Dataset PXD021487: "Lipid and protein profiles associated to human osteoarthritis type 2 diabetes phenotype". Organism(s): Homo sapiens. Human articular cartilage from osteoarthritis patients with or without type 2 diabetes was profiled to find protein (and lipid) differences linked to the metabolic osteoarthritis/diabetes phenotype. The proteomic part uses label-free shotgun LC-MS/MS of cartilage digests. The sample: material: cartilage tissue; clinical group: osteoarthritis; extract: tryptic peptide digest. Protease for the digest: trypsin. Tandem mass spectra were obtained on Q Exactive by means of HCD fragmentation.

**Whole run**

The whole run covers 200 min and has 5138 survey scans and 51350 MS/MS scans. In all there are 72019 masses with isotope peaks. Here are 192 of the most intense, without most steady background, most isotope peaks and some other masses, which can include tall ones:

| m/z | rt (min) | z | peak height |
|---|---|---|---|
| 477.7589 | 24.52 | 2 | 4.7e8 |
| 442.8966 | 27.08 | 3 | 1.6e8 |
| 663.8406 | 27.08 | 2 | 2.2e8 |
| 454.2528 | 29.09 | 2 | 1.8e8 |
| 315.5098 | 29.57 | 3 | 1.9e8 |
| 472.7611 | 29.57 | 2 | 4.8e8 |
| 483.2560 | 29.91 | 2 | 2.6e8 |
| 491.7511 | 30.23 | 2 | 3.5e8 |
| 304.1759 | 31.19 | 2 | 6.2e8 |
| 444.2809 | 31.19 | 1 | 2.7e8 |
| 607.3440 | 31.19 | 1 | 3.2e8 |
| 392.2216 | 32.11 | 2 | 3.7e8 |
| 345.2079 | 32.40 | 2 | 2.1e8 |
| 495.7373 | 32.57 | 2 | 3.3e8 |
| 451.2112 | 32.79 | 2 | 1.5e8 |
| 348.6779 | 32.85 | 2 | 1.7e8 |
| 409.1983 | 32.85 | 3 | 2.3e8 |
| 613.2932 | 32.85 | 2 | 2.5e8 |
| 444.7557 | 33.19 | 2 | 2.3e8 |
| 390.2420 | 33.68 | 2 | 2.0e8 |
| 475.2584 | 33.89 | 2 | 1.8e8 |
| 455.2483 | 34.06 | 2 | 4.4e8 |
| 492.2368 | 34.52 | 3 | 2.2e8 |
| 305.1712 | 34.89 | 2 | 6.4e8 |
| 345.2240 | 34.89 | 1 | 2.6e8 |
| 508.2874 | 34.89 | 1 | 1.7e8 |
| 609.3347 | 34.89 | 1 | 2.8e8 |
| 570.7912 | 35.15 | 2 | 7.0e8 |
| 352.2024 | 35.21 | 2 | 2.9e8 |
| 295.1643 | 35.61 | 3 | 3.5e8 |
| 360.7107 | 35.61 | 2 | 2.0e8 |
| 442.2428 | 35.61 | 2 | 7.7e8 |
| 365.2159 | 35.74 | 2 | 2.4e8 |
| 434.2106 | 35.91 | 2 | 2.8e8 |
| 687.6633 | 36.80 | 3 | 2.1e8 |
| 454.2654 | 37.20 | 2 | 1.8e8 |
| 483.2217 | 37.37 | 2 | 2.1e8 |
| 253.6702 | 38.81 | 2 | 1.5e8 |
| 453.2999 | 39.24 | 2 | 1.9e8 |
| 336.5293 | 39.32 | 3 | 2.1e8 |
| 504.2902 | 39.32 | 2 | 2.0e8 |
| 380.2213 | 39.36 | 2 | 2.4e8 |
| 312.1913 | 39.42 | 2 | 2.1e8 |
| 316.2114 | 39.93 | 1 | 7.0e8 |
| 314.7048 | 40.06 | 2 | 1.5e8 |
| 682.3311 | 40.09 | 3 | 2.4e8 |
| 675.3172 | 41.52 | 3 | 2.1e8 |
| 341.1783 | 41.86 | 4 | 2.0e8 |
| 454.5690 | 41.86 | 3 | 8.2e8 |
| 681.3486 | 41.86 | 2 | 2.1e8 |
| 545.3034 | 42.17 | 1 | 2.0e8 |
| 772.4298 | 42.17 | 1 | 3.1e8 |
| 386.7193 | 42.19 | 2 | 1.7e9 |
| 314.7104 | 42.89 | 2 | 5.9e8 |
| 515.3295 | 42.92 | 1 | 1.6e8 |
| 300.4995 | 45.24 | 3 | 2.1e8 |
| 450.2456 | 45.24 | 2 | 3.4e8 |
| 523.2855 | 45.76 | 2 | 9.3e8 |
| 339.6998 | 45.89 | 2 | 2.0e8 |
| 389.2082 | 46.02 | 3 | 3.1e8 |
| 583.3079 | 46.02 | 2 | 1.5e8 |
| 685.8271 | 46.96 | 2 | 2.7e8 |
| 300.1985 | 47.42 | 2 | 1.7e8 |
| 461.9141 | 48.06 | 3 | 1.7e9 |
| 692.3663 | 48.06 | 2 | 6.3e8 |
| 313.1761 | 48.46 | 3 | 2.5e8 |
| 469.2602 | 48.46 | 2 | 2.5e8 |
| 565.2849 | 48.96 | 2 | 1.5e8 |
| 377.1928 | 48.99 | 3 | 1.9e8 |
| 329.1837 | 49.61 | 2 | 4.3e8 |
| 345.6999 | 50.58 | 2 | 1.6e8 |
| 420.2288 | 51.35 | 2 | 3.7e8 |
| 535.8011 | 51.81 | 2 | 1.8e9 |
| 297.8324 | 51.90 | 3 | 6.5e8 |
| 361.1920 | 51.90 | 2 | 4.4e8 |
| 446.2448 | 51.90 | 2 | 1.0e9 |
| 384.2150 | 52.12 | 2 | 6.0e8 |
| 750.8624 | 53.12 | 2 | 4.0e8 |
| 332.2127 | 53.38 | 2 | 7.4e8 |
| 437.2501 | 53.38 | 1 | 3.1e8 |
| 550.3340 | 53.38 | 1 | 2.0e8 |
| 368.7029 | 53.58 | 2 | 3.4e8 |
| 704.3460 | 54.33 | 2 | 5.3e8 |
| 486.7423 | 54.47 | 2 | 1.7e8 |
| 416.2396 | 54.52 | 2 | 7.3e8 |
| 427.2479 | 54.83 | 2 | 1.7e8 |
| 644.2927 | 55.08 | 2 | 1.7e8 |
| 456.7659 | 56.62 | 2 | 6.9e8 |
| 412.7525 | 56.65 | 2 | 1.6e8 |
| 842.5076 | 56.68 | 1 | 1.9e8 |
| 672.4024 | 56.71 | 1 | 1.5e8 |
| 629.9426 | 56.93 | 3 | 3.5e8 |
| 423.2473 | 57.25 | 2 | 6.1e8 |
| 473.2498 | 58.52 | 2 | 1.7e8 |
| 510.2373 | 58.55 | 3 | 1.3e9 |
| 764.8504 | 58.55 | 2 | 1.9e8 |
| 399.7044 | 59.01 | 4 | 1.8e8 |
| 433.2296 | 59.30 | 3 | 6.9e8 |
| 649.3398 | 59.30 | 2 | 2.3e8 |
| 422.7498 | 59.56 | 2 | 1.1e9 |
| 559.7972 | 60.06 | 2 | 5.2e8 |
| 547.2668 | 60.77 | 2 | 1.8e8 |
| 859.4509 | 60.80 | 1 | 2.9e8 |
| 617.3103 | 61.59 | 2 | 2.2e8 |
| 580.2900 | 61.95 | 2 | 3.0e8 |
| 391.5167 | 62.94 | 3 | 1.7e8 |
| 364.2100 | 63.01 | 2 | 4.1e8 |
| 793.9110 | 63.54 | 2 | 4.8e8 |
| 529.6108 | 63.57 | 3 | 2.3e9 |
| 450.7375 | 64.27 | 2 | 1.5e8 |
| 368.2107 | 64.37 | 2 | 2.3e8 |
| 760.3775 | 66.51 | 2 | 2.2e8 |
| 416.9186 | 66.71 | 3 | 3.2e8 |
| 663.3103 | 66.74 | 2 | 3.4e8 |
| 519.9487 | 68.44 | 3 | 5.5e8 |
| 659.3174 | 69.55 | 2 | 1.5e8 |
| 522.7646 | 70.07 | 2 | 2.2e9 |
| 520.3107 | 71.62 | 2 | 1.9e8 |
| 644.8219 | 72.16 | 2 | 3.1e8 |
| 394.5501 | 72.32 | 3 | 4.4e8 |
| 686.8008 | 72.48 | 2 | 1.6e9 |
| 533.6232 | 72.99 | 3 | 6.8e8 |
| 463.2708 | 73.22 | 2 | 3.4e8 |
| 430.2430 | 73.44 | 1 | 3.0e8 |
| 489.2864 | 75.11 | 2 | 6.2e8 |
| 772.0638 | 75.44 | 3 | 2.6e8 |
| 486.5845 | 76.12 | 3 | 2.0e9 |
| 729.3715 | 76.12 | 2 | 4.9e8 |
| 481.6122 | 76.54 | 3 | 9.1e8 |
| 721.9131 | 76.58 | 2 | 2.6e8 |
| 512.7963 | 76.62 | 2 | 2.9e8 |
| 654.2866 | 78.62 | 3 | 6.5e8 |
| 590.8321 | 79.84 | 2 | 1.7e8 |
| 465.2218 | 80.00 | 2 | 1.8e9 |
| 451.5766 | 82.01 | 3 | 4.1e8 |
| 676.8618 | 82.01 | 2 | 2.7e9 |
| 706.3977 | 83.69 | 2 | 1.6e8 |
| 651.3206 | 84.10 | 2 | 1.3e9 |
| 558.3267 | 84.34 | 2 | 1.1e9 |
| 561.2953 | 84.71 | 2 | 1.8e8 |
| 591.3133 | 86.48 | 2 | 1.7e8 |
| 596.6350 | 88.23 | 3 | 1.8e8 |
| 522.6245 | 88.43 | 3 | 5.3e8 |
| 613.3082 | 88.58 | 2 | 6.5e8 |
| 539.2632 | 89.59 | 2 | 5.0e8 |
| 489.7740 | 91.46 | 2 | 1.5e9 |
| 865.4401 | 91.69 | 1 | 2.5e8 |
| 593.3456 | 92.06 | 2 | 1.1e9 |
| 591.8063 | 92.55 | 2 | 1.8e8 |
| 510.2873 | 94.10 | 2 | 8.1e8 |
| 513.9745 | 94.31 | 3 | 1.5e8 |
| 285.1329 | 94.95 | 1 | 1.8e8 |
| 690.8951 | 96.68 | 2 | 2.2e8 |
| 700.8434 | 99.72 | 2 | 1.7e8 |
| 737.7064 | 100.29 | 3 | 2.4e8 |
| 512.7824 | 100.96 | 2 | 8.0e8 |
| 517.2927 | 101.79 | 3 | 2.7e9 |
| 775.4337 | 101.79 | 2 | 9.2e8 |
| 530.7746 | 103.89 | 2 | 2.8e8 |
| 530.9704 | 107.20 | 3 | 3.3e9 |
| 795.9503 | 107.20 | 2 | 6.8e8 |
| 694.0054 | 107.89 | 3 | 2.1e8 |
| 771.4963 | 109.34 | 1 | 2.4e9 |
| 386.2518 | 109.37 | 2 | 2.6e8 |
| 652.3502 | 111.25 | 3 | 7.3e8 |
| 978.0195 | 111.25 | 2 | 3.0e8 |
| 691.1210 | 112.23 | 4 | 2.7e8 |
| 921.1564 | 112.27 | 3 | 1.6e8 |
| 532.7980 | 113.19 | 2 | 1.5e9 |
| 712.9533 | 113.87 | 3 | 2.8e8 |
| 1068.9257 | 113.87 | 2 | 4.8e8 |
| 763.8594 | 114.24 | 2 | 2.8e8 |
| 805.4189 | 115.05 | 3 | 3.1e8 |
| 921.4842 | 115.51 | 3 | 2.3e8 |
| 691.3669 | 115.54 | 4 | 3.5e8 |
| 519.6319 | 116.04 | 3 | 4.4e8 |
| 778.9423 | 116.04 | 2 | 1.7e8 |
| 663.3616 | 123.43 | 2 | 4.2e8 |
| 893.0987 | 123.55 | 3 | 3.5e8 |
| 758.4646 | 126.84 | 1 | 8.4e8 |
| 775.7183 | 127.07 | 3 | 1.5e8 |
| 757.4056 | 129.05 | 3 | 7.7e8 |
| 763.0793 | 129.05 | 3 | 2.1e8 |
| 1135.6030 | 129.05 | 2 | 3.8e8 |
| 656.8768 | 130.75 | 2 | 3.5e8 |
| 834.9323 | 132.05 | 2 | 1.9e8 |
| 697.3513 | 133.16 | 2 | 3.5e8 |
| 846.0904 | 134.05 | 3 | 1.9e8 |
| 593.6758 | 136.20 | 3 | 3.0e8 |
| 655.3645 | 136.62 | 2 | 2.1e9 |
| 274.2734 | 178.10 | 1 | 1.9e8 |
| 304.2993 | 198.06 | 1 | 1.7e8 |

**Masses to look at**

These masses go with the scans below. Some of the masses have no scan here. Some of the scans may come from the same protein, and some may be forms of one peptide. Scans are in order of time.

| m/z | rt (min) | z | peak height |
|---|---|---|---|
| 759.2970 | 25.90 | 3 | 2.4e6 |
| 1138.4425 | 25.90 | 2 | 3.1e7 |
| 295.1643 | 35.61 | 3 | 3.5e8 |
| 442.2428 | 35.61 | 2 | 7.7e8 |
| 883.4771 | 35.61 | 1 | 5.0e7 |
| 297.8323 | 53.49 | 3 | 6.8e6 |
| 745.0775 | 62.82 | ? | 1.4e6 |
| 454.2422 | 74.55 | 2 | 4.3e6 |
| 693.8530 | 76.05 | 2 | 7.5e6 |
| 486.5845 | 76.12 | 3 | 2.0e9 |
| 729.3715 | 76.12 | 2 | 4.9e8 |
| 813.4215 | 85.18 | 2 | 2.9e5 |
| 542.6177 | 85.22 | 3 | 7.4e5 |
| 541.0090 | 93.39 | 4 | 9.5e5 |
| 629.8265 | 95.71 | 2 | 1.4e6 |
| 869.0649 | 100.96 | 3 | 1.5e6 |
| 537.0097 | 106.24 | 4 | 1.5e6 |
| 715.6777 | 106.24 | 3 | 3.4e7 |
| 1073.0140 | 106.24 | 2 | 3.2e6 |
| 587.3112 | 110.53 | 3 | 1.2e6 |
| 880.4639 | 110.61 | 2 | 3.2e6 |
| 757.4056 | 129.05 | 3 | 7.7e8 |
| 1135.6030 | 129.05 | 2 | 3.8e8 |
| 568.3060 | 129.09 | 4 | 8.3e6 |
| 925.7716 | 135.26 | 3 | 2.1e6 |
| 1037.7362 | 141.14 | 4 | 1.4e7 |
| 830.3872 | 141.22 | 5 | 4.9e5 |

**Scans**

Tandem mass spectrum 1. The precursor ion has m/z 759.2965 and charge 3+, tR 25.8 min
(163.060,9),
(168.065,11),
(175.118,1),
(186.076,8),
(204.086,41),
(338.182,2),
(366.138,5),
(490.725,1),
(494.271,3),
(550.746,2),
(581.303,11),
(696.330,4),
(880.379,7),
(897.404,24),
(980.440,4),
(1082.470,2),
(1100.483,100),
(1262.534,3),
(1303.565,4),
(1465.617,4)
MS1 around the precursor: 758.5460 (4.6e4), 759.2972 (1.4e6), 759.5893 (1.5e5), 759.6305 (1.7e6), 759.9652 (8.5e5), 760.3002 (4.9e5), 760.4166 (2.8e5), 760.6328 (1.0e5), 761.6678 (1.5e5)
Proposed peptide: SN[Glycan:HexNAc2Hex6]DSGVYR
Est. probability: 90%
From: Aggrecan core protein (ACAN, P16112)
Identified fragments: 1100.483 Y1, 204.086 HexNAc, 897.404 Y0, 168.065 HexNAc-2H2O, 581.303 y5, 186.076 HexNAc-H2O, 366.138 HexHexNAc, 696.330 y6, 1465.617 Y3, 1303.565 Y2, 494.271 y4, 338.182 y2, 550.746 Y1²⁺, 175.118 y1

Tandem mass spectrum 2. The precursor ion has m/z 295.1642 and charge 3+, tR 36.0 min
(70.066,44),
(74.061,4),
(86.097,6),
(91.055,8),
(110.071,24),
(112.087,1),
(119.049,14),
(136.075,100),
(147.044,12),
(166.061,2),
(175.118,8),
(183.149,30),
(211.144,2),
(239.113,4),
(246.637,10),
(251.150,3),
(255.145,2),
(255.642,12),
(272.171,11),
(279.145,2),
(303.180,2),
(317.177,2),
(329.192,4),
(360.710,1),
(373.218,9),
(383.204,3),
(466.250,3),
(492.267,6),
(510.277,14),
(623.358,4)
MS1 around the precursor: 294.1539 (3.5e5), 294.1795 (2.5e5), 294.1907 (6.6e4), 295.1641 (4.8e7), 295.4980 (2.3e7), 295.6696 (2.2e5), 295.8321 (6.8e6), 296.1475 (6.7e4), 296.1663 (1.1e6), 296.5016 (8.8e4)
Proposed peptide: YPIHTPR
Est. probability: 99%
From: Aggrecan core protein (ACAN, P16112)
Identified fragments: 136.075 immonium Y, 70.066 immonium P, 183.149 int PI-CO, 110.071 immonium H, 510.277 y4, 255.642 y4²⁺, 272.171 y2, 246.637 y4-H2O²⁺, 373.218 y3, 175.118 y1, 492.267 y4-H2O, 86.097 immonium L/I, 239.113 int HT, 623.358 y5, 74.061 immonium T, 251.150 int IH, 303.180 y5-H2O²⁺, 255.145 y2-NH3, 211.144 int PI, 360.710 y6²⁺, 112.087 immonium R-NH3

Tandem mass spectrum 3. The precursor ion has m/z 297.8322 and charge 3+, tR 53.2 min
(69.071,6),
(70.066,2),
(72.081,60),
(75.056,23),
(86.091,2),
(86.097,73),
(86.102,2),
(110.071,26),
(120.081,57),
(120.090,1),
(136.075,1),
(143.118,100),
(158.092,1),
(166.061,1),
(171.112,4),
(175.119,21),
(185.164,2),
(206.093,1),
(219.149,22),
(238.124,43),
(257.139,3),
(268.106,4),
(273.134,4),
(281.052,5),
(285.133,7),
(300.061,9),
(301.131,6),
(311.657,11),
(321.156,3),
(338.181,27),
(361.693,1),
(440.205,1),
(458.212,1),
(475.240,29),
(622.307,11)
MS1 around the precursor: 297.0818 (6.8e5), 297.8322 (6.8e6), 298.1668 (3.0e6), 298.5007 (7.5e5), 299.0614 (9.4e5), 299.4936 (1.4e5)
Proposed peptide: GIVFHYR
Est. probability: 99%
From: Aggrecan core protein (ACAN, P16112)
Identified fragments: 143.118 a2, 86.097 immonium L/I, 72.081 immonium V, 120.081 immonium F, 238.124 y3²⁺, 475.240 y3, 338.181 y2, 110.071 immonium H, 175.119 y1, 311.657 y4²⁺, 622.307 y4, 285.133 int FH, 301.131 int HY, 171.112 b2, 273.134 int HY-CO, 321.156 y2-NH3, 257.139 int FH-CO, 158.092 y1-NH3, 458.212 y3-NH3, 136.075 immonium Y

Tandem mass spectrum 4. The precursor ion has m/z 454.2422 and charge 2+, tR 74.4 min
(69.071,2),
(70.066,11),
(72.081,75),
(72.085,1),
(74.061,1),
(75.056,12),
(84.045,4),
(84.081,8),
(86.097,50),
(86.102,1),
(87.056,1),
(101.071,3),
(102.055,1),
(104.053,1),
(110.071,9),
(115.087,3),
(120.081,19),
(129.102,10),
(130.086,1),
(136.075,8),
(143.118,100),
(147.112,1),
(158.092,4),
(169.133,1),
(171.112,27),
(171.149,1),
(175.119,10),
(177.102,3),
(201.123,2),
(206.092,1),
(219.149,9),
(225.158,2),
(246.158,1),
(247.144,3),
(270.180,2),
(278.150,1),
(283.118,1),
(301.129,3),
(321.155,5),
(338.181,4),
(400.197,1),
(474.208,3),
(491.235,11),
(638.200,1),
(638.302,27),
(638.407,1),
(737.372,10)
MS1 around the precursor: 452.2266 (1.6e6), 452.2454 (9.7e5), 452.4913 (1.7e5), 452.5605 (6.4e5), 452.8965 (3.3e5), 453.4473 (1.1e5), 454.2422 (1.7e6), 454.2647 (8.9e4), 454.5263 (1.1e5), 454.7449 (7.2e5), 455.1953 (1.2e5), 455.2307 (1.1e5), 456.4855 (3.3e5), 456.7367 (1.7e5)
Relative to scan 3, this peptide measures about 16.00 Da heavier. Shared peaks include scan 3's b2, y1 and y2. Shifted by that mass: that scan's y3 to 491.235, y4 to 638.302.
Proposed peptide: GIVFH[Oxidation]YR
Est. probability: 90%
From: Aggrecan core protein (ACAN, P16112)
Identified fragments: 143.118 a2, 72.081 immonium V, 86.097 immonium L/I, 638.302 y4, 171.112 b2, 120.081 immonium F, 491.235 y3, 175.119 y1, 737.372 y5, 219.149 int VF-CO, 110.071 immonium H, 136.075 immonium Y, 321.155 y2-NH3, 338.181 y2, 158.092 y1-NH3, 474.208 y3-NH3, 301.129 int FH[Oxidation], 247.144 int VF, 270.180 b3, 400.197 int VFH[Oxidation]

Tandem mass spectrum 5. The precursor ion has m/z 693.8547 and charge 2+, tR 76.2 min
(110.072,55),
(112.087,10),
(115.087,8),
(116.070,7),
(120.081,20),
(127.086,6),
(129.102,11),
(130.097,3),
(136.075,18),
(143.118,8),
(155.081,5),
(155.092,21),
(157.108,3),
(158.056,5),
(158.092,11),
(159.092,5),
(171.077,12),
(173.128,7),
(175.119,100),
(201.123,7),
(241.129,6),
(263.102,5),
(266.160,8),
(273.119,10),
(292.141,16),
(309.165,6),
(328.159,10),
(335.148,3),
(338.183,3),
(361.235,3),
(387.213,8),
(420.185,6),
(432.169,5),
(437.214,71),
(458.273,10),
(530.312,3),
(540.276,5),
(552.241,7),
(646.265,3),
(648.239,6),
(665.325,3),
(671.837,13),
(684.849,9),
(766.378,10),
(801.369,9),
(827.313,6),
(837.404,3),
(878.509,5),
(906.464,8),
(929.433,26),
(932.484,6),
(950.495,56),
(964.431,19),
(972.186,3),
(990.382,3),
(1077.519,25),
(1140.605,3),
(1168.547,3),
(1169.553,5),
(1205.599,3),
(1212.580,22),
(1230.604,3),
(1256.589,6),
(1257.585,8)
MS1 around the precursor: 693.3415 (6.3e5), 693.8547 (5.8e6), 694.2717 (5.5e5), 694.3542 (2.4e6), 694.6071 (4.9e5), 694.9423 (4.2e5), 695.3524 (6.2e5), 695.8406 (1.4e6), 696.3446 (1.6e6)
Proposed peptide: ISTRYTLDFDR
Est. probability: 99%
From: Aggrecan core protein (ACAN, P16112)
Identified fragments: 175.119 y1, 437.214 y3, 950.495 b8, 929.433 y7, 1212.580 b10, 120.081 immonium F, 136.075 immonium Y, 158.092 y1-NH3, 273.119 y2-NH3, 458.273 b4, 112.087 immonium R-NH3, 766.378 y6, 684.849 parent-H2O²⁺, 1257.585 y10-NH3 isotope, 173.128 a2, 552.241 y4, 201.123 b2, 1256.589 y10-NH3, 420.185 y3-NH3, 932.484 b8-H2O, 1169.553 y9-NH3, 540.276 b9-H2O²⁺, 263.102 int DF, 157.108 y1-H2O, 665.325 y5

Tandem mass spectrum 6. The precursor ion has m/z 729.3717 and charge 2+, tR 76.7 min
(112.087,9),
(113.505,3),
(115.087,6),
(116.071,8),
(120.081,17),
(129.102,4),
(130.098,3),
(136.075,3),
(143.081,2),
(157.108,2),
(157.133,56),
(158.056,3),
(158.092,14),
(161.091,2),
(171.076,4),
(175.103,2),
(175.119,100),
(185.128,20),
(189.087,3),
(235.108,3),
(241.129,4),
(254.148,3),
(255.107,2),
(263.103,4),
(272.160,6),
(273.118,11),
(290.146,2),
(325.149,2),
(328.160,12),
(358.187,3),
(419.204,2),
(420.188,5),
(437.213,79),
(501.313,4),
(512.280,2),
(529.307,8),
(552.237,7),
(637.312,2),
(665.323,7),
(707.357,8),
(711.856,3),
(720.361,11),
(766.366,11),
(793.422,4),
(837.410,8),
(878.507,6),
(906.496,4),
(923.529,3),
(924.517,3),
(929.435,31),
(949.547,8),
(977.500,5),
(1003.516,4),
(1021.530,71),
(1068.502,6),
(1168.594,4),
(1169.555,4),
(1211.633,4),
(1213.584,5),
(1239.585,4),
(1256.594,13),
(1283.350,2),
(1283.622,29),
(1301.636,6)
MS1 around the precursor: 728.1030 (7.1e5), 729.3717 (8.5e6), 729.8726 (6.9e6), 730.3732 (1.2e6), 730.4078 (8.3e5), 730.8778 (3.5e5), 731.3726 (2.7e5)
Relative to scan 5, this peptide measures about 71.03 Da heavier. The peaks in common include that scan's y1, y3, y4, y5, y6 and y7. Shifted by that mass: that scan's b2 to 272.160 (b3 here), b4 to 529.307 (b5 here), b8 to 1021.530 (b9 here), b10 to 1283.622 (b11 here).
Proposed peptide: AISTRYTLDFDR
Est. probability: 99%
From: Aggrecan core protein (ACAN, P16112)
Identified fragments: 175.119 y1, 437.213 y3, 1021.530 b9, 157.133 a2, 929.435 y7, 1283.622 b11, 185.128 b2, 120.081 immonium F, 158.092 y1-NH3, 1256.594 y10-NH3, 766.366 y6, 273.118 y2-NH3, 720.361 parent-H2O²⁺, 112.087 immonium R-NH3, 529.307 b5, 552.237 y4, 665.323 y5, 878.507 a8, 1068.502 y8-NH3, 272.160 b3, 420.188 y3-NH3, 263.103 int DF, 793.422 b7, 1169.555 y9-NH3, 1003.516 b9-H2O, 906.496 b8, 501.313 a5, 1168.594 b10, 171.076 int ST-H2O, 136.075 immonium Y, 254.148 b3-H2O, 235.108 int DF-CO, 189.087 int ST, 157.108 y1-H2O, 161.091 int ST-CO, 637.312 y10²⁺, 290.146 y2, 512.280 b5-NH3, 419.204 y3-H2O

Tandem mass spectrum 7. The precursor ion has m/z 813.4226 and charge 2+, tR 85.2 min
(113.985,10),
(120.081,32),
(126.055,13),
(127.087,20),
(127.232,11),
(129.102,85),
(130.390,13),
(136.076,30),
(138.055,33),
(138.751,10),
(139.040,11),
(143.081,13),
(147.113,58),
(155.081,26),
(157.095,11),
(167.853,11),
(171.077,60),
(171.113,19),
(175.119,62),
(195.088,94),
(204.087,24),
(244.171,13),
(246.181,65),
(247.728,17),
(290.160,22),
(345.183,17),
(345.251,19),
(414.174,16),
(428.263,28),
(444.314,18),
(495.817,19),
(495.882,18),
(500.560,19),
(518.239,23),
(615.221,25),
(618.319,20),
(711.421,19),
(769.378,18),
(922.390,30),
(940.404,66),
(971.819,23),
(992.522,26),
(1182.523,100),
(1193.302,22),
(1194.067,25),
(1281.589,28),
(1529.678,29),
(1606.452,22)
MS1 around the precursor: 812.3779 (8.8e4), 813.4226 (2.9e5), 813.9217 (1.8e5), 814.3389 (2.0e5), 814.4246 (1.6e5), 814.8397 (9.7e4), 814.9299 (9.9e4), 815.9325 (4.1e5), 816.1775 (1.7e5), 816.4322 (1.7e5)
Proposed peptide: HGIEDSEATLEVVVK
Est. probability: 90%
From: Aggrecan core protein (ACAN, P16112)
Identified fragments: 1182.523 b11, 195.088 b2, 129.102 y1-H2O, 940.404 b9, 246.181 y2, 147.113 y1, 922.390 b9-H2O, 1281.589 b12, 518.239 b10-H2O²⁺, 290.160 b3-H2O, 345.251 y3, 444.314 y4

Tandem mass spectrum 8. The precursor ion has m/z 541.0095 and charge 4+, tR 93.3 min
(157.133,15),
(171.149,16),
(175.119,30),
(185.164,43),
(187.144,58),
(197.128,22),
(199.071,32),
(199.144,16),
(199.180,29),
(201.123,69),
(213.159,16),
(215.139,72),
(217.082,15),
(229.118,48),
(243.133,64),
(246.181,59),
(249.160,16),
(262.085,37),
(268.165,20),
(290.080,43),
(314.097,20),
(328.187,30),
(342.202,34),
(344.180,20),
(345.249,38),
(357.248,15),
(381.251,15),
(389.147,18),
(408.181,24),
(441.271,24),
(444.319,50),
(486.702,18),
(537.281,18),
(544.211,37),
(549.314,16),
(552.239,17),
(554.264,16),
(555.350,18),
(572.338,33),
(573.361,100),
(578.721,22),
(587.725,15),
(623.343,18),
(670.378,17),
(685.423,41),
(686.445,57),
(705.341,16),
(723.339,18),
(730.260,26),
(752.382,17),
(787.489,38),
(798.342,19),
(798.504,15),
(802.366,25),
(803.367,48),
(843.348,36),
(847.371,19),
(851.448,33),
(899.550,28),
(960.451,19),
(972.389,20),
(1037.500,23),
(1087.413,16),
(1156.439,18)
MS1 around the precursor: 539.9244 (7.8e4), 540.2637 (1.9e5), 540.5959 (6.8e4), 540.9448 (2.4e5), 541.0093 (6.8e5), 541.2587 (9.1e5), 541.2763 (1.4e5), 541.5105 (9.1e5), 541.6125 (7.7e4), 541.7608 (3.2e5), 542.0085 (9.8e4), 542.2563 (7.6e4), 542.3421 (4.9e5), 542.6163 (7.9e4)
Compared with scan 7, this peptide measures about 535.18 Da heavier. Recurring here: scan 7's y2, y3 and y4. Moved by the same mass: that scan's b2 to 730.260 (b6 here).
Proposed peptide: C[Carbamidomethyl]EVM[Oxidation]HGIEDSEATLEVVVK
Est. probability: 98%
From: Aggrecan core protein (ACAN, P16112)
Identified fragments: 573.361 y5, 246.181 y2, 686.445 y6, 444.319 y4, 290.080 b2, 787.489 y7, 345.249 y3, 262.085 a2, 544.211 b9²⁺, 843.348 b7, 342.202 int LEV, 328.187 int EVV, 730.260 b6, 441.271 int LEVV, 578.721 b10-H2O²⁺, 344.180 int TLE, 972.389 b8, 555.350 y5-H2O, 389.147 b3, 1156.439 b10-H2O, 486.702 b8²⁺, 1087.413 b9, 587.725 b10²⁺

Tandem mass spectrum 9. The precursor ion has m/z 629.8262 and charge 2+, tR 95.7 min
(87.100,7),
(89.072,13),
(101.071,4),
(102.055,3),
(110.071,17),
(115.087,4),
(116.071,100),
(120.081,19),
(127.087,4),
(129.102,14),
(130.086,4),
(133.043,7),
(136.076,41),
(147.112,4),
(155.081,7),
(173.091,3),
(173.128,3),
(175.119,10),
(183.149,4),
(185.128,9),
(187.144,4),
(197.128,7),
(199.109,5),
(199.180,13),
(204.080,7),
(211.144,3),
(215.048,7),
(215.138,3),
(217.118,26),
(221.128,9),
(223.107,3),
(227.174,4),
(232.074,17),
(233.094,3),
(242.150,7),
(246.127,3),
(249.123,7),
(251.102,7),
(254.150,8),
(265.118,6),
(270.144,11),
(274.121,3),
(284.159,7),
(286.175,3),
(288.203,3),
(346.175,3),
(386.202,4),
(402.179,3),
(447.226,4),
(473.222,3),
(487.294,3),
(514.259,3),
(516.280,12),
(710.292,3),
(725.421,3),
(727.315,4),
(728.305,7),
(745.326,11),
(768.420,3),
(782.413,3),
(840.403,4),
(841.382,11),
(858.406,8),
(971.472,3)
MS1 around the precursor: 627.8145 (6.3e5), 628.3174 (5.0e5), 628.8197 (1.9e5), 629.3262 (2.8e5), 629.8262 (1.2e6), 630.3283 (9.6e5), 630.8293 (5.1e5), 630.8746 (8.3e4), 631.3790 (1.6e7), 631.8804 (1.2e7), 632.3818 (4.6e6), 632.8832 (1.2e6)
Proposed peptide: AC[Carbamidomethyl]LQNSAIIATP
Est. probability: 99%
From: Aggrecan core protein (ACAN, P16112)
Identified fragments: 116.071 y1, 217.118 y2, 232.074 b2, 841.382 b8-NH3, 270.144 y3-H2O, 745.326 b7, 858.406 b8, 133.043 immonium C(cam), 204.080 a2, 728.305 b7-NH3, 199.109 y2-H2O, 840.403 b8-H2O, 386.202 int NSAI, 101.071 immonium Q, 727.315 b7-H2O, 768.420 y8-H2O, 286.175 int IAT, 402.179 int C[Carbamidomethyl]LQ, 473.222 b4

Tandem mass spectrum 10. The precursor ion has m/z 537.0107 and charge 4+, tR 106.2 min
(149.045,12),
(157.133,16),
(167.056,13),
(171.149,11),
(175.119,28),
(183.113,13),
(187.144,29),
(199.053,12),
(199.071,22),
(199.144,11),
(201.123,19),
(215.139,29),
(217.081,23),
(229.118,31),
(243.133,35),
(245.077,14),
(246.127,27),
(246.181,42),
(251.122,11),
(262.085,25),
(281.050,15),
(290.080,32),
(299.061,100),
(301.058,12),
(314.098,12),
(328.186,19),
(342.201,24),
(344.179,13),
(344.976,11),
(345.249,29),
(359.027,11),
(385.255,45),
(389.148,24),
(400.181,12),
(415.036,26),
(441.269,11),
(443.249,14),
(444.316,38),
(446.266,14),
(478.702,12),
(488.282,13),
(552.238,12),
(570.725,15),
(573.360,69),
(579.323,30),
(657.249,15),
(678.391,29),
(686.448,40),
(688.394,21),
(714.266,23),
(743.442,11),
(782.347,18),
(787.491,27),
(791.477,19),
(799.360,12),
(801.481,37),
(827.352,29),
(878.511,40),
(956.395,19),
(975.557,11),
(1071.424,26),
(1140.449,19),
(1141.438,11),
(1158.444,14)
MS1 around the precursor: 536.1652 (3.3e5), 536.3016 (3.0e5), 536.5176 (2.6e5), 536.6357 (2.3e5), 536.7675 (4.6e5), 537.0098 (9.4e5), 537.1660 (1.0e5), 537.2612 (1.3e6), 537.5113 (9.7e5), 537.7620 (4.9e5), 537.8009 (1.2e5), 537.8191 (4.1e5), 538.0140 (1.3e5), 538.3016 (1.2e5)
Against scan 8, the neutral mass is about 16.00 Da lighter. Shared peaks include scan 8's b2, b3, y2, y3, y4, y5, y6 and y7. Shifted by that mass, divided by the ion's charge: scan 8's b6 to 714.266, b7 to 827.352, b8 to 956.395, b8²⁺ to 478.702, b9 to 1071.424.
Proposed peptide: C[Carbamidomethyl]EVMHGIEDSEATLEVVVK
Est. probability: 99%
From: Aggrecan core protein (ACAN, P16112)
Identified fragments: 573.360 y5, 246.181 y2, 686.448 y6, 444.316 y4, 290.080 b2, 827.352 b7, 345.249 y3, 787.491 y7, 1071.424 b9, 262.085 a2, 389.148 b3, 342.201 int LEV, 714.266 b6, 328.186 int EVV, 1140.449 b10-H2O, 956.395 b8, 657.249 b5, 570.725 b10-H2O²⁺, 1158.444 b10, 443.249 int TLEV, 344.179 int TLE, 799.360 a7, 478.702 b8²⁺, 441.269 int LEVV
Further peaks fit a co-eluting peptide: VPSLVGSFIR (2+, m/z 537.82): 175.119 y1, 579.323 y5, 678.391 y6, 791.477 y7, 878.511 y8, 975.557 y9

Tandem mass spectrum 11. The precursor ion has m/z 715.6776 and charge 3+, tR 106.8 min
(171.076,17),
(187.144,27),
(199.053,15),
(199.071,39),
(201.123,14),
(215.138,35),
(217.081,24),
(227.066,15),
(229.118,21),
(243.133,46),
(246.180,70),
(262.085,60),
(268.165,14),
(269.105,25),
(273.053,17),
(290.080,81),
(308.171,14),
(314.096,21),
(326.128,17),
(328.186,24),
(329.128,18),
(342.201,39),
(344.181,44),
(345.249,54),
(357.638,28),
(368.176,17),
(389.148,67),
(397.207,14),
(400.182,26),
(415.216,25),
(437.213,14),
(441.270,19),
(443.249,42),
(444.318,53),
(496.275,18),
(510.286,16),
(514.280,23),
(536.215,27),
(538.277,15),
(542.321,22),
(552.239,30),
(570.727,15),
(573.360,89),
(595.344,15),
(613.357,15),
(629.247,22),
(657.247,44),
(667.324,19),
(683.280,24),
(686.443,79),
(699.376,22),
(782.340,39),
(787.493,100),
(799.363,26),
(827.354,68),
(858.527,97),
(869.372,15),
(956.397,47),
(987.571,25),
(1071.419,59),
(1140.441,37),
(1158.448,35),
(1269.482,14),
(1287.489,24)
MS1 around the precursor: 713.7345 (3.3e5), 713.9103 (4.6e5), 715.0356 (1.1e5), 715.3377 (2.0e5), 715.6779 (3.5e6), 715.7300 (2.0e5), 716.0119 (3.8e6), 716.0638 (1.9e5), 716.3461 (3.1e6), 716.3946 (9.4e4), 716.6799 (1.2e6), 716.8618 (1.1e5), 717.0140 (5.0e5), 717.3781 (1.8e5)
Same neutral mass as scan 10, in a different charge state. Recurring here: scan 10's b9, b10, y2, y3, y4, y5, y6 and y7.
Proposed peptide: C[Carbamidomethyl]EVMHGIEDSEATLEVVVK
Est. probability: 99%
From: Aggrecan core protein (ACAN, P16112)
Identified fragments: 787.493 y7, 858.527 y8, 573.360 y5, 290.080 b2, 686.443 y6, 246.180 y2, 827.354 b7, 389.148 b3, 262.085 a2, 1071.419 b9, 345.249 y3, 444.318 y4, 956.397 b8, 243.133 int IE, 657.247 b5, 344.181 int TLE, 443.249 int TLEV, 199.071 int SE-H2O, 342.201 int LEV, 1140.441 b10-H2O, 215.138 int TL, 1158.448 b10, 357.638 b6²⁺, 187.144 int TL-CO, 536.215 b9²⁺, 799.363 a7, 987.571 y9, 415.216 int EATL, 269.105 int MH, 1287.489 b11, 217.081 int SE, 328.186 int EVV, 229.118 int EV, 441.270 int LEVV, 329.128 b5²⁺, 326.128 int MHG, 368.176 int VMH, 570.727 b10-H2O²⁺, 201.123 int EV-CO, 308.171 int HGI, 437.213 int HGIE, 1269.482 b11-H2O

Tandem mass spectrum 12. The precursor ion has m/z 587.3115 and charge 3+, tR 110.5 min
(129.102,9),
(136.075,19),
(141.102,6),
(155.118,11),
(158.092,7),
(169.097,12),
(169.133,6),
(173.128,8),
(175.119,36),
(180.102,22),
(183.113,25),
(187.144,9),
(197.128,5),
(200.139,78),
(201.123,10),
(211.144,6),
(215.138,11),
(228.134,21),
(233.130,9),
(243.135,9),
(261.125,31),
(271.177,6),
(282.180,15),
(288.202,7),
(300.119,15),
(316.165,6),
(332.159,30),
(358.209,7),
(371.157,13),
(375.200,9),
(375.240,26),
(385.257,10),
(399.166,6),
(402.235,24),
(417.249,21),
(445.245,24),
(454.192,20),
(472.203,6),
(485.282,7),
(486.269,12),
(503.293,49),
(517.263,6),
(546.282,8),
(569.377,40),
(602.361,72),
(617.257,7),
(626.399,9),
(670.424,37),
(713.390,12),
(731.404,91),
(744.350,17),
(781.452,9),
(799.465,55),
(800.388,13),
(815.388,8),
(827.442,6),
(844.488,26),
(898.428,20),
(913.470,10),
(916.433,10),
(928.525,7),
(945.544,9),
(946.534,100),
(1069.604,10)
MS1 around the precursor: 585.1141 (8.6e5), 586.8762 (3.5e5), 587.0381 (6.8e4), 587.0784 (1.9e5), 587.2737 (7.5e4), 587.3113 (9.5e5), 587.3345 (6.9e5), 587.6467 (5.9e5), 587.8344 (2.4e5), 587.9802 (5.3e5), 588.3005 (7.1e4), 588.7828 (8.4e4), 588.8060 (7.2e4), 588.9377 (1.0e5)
Proposed peptide: YPAIPSDATLEVQSLR
Est. probability: 99%
From: Aggrecan core protein (ACAN, P16112)
Identified fragments: 731.404 y6, 200.139 int VQ-CO, 602.361 y5, 503.293 y4, 175.119 y1, 261.125 b2, 332.159 b3, 844.488 y7, 375.240 y3, 183.113 int SL-H2O, 445.245 b4, 228.134 int VQ, 417.249 a4, 898.428 b9-H2O, 136.075 immonium Y, 744.350 b7, 300.119 int PSD, 282.180 int PAI, 371.157 int PSDA, 713.390 y6-H2O, 169.097 int PA, 486.269 y4-NH3, 215.138 int TL, 201.123 int SL, 916.433 b9, 187.144 int TL-CO, 945.544 y8, 233.130 a2, 243.135 int LE, 173.128 int SL-CO, 815.388 b8, 485.282 y4-H2O, 288.202 y2, 358.209 y3-NH3, 158.092 y1-NH3, 211.144 int IP, 271.177 y2-NH3, 141.102 int PA-CO, 472.203 int PSDAT, 197.128 int TL-H2O

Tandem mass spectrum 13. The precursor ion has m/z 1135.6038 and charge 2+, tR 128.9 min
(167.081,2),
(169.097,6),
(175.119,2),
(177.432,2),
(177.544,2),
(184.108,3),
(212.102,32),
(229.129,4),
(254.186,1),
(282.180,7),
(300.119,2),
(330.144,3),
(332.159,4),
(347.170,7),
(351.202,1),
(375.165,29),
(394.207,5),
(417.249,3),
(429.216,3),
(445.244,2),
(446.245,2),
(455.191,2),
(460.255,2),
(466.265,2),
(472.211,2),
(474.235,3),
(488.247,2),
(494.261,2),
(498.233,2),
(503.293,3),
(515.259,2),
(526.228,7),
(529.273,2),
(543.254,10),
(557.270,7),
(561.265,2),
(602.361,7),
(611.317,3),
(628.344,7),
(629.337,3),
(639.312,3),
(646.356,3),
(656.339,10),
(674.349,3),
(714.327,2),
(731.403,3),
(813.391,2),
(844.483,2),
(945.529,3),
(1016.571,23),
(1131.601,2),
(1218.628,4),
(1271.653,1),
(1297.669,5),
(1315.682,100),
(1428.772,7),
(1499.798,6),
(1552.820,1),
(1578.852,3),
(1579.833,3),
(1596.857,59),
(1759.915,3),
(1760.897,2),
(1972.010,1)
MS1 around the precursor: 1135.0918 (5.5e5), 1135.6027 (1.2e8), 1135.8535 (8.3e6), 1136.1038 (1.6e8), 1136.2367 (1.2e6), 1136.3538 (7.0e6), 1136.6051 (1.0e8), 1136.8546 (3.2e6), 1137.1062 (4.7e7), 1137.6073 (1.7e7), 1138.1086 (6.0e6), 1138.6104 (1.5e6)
Against scan 12, the neutral mass is about 510.28 Da heavier. Recurring here: that scan's y1, y4, y5, y6, y7 and y8.
Proposed peptide: VSLPNYPAIPSDATLEVQSLR
Est. probability: 99%
From: Aggrecan core protein (ACAN, P16112)
Identified fragments: 1315.682 y12, 1596.857 y15, 212.102 int PN, 375.165 int PNY, 1016.571 y9, 656.339 b6-H2O, 543.254 int PNYPA, 282.180 b3-H2O, 1428.772 y13, 602.361 y5, 169.097 b2-H2O, 1499.798 y14, 1297.669 y12-H2O, 332.159 int YPA, 1218.628 y11, 945.529 y8, 731.403 y6, 184.108 int PN-CO, 1579.833 y15-NH3, 646.356 a6, 1578.852 y15-H2O, 1759.915 y16, 503.293 y4, 674.349 b6, 1131.601 y10, 844.483 y7, 494.261 b5-NH3, 466.265 int PAIPS, 175.119 y1, 445.244 int YPAI, 488.247 int LPNY, 300.119 int PSD

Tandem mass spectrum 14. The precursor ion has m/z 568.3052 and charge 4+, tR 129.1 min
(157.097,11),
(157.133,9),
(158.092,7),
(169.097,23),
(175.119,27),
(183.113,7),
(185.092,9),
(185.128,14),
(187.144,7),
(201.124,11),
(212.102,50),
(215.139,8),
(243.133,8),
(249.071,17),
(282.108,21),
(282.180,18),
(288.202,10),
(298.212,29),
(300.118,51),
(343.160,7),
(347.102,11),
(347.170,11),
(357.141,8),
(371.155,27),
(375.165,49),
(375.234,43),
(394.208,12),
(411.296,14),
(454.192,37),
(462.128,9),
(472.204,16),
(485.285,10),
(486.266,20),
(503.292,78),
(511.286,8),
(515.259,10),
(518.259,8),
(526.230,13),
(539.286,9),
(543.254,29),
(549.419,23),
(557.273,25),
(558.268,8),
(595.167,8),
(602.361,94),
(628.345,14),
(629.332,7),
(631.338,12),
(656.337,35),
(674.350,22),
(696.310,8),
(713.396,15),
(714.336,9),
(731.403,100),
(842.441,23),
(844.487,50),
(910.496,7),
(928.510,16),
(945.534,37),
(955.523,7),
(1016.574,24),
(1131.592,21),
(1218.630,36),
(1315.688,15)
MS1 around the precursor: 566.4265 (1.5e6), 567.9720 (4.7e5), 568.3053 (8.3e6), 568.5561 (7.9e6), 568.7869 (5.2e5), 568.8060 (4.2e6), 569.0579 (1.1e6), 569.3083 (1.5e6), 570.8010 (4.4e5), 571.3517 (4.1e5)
Same neutral mass as scan 13, at another charge and at about the same time. The peaks in common include scan 13's y5, y6, y7, y8, y9, y10, y11 and y12.
Proposed peptide: VSLPNYPAIPSDATLEVQSLR
Est. probability: 99%
From: Aggrecan core protein (ACAN, P16112)
Identified fragments: 731.403 y6, 602.361 y5, 503.292 y4, 300.118 int PSD, 212.102 int PN, 844.487 y7, 375.165 int PNY, 375.234 y3, 945.534 y8, 1218.630 y11, 656.337 b6-H2O, 543.254 int PNYPA, 371.155 int PSDA, 175.119 y1, 1016.574 y9, 169.097 b2-H2O, 842.441 b8, 674.350 b6, 282.108 int PSD-H2O, 1131.592 y10, 486.266 y4-NH3, 282.180 b3-H2O, 928.510 y8-NH3, 472.204 int PSDAT, 713.396 y6-H2O, 1315.688 y12, 185.128 int AI, 157.097 int PS-CO, 201.124 int SL, 288.202 y2, 485.285 y4-H2O, 185.092 int PS, 157.133 int AI-CO, 511.286 b5, 243.133 int LE, 215.139 int TL, 158.092 y1-NH3, 955.523 b9, 183.113 int SL-H2O, 187.144 int TL-CO

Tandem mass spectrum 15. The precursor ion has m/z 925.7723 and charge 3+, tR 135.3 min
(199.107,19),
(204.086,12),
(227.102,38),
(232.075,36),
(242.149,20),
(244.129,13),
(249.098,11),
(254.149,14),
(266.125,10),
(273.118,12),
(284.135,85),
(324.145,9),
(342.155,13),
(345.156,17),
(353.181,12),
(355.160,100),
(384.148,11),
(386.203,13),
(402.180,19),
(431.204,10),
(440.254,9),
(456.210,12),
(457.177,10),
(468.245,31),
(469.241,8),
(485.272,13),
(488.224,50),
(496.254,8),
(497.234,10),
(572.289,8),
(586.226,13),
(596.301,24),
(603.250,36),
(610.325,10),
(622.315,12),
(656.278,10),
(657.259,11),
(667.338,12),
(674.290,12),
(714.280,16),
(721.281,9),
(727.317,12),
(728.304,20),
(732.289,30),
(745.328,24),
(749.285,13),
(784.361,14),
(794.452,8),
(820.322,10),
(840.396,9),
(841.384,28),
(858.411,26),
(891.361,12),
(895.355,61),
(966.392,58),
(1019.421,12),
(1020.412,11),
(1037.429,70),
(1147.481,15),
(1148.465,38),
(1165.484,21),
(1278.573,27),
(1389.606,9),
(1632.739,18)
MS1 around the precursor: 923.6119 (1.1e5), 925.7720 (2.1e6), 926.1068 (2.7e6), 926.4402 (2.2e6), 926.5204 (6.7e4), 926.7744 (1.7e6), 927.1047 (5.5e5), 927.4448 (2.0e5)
Against scan 9, the neutral mass is about 1516.66 Da heavier. Shared peaks include that scan's b2, b7 and b8. Moved by the same mass: that scan's y1 to 1632.739 (y14 here).
Proposed peptide: AC[Carbamidomethyl]LQNSAIIATPEQLQAAYEDGFHQ
Est. probability: 99%
From: Aggrecan core protein (ACAN, P16112)
Identified fragments: 355.160 int PEQ, 284.135 y2, 1037.429 y9, 895.355 y7, 966.392 y8, 488.224 y4, 1148.465 y10-NH3, 227.102 int PE, 603.250 y5, 232.075 b2, 468.245 int PEQL, 732.289 y6, 841.384 b8-NH3, 1278.573 y11, 858.411 b8, 596.301 int PEQLQ, 745.328 b7, 1165.484 y10, 728.304 b7-NH3, 242.149 int LQ, 199.107 int TP, 402.180 int C[Carbamidomethyl]LQ, 1632.739 y14, 345.156 b3, 714.280 y6-H2O, 1147.481 y10-H2O, 586.226 y5-NH3, 386.203 int NSAI, 342.155 int GFH, 273.118 int NSA, 674.290 b6, 456.210 int TPEQ, 727.317 b7-H2O, 1019.421 y9-H2O, 667.338 int PEQLQA, 1020.412 y9-NH3, 657.259 b6-NH3, 656.278 b6-H2O, 266.125 y2-H2O, 431.204 y3, 1389.606 y12-NH3, 840.396 b8-H2O

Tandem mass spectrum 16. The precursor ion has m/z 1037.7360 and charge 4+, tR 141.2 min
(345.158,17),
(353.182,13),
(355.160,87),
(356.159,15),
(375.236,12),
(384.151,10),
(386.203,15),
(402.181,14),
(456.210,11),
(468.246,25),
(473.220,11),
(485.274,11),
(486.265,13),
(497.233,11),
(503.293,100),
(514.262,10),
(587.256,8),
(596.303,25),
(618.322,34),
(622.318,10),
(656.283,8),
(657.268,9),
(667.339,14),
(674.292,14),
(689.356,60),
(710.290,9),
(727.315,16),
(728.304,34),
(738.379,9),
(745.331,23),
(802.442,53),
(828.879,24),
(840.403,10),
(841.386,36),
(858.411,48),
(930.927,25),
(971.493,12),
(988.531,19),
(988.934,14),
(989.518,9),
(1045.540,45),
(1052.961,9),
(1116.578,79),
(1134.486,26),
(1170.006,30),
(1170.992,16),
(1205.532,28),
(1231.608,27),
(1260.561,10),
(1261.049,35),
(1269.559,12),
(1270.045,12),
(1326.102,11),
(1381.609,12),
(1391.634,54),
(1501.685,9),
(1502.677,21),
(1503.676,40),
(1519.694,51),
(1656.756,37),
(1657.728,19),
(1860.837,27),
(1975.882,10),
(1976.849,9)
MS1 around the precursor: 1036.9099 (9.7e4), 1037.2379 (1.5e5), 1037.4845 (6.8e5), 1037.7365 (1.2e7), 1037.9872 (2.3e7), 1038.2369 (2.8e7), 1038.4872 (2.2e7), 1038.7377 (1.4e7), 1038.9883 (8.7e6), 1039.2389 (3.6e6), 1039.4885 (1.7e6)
Relative to scan 15, the neutral mass is about 1372.62 Da heavier. Shared peaks include scan 15's b3, b6, b7 and b8. Moved by the same mass: scan 15's y2 to 1656.756 (y14 here), y4 to 1860.837 (y16 here), y5 to 1975.882 (y17 here).
Proposed peptide: AC[Carbamidomethyl]LQNSAIIATPEQLQAAYEDGFHQC[Carbamidomethyl]DAGWLADQTVR
Est. probability: 99%
From: Aggrecan core protein (ACAN, P16112)
Identified fragments: 503.293 y4, 355.160 int PEQ, 1116.578 y10, 689.356 y6, 1391.634 y12, 802.442 y7, 1519.694 y13, 858.411 b8, 1045.540 y9, 1656.756 y14, 841.386 b8-NH3, 1261.049 y22-NH3²⁺, 618.322 y5, 728.304 b7-NH3, 1170.006 y20²⁺, 1205.532 y21²⁺, 1231.608 y11, 1860.837 y16, 1134.486 y19²⁺, 930.927 y16²⁺, 596.303 int PEQLQ, 468.246 int PEQL, 828.879 y14²⁺, 745.331 b7, 1502.677 y13-NH3, 988.531 y8, 345.158 b3, 727.315 b7-H2O, 386.203 int NSAI, 667.339 int PEQLQA, 402.181 int C[Carbamidomethyl]LQ, 674.292 b6, 486.265 y4-NH3, 1381.609 y24-NH3²⁺, 971.493 b9, 1269.559 y22²⁺, 375.236 y3, 456.210 int TPEQ, 473.220 b4, 1326.102 y23²⁺, 1260.561 y22-H2O²⁺, 514.262 y9-H2O²⁺, 1975.882 y17, 840.403 b8-H2O, 1052.961 y18²⁺, 657.268 b6-NH3, 1501.685 y13-H2O, 656.283 b6-H2O, 587.256 b5

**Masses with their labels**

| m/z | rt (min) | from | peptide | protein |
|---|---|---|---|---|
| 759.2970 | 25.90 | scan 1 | SN[Glycan:HexNAc2Hex6]DSGVYR | ACAN |
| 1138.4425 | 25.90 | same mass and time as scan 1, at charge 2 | SN[Glycan:HexNAc2Hex6]DSGVYR | ACAN |
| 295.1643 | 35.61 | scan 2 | YPIHTPR | ACAN |
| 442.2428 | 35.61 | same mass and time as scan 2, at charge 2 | YPIHTPR | ACAN |
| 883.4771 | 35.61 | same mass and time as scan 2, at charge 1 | YPIHTPR | ACAN |
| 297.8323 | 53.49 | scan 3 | GIVFHYR | ACAN |
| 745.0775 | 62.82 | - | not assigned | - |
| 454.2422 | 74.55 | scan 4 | GIVFH[Oxidation]YR | ACAN |
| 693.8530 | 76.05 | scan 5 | ISTRYTLDFDR | ACAN |
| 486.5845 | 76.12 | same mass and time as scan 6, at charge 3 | AISTRYTLDFDR | ACAN |
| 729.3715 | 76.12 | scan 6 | AISTRYTLDFDR | ACAN |
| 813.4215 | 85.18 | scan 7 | HGIEDSEATLEVVVK | ACAN |
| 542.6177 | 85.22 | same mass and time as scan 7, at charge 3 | HGIEDSEATLEVVVK | ACAN |
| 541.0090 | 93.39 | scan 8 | C[Carbamidomethyl]EVM[Oxidation]HGIEDSEATLEVVVK | ACAN |
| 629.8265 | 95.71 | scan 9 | AC[Carbamidomethyl]LQNSAIIATP | ACAN |
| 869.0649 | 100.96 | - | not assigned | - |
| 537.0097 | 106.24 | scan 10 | C[Carbamidomethyl]EVMHGIEDSEATLEVVVK | ACAN |
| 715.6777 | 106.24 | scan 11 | C[Carbamidomethyl]EVMHGIEDSEATLEVVVK | ACAN |
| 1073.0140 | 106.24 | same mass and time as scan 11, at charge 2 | C[Carbamidomethyl]EVMHGIEDSEATLEVVVK | ACAN |
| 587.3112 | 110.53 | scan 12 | YPAIPSDATLEVQSLR | ACAN |
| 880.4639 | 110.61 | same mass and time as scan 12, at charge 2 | YPAIPSDATLEVQSLR | ACAN |
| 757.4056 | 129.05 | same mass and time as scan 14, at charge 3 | VSLPNYPAIPSDATLEVQSLR | ACAN |
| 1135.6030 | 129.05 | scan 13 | VSLPNYPAIPSDATLEVQSLR | ACAN |
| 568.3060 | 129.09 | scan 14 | VSLPNYPAIPSDATLEVQSLR | ACAN |
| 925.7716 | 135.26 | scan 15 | AC[Carbamidomethyl]LQNSAIIATPEQLQAAYEDGFHQ | ACAN |
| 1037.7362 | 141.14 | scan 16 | AC[Carbamidomethyl]LQNSAIIATPEQLQAAYEDGFHQC[Carbamidomethyl]DAGWLADQTVR | ACAN |
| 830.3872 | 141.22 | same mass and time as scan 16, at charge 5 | AC[Carbamidomethyl]LQNSAIIATPEQLQAAYEDGFHQC[Carbamidomethyl]DAGWLADQTVR | ACAN |

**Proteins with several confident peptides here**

- Scans 1, 2, 3, 4, 5, 6, 7, 8, 9, 10, 11, 12, 13, 14, 15 and 16: 12 peptides of Aggrecan core protein (ACAN, P16112). These scans cover residues 104-170 and 174-217 of its 2530 residues.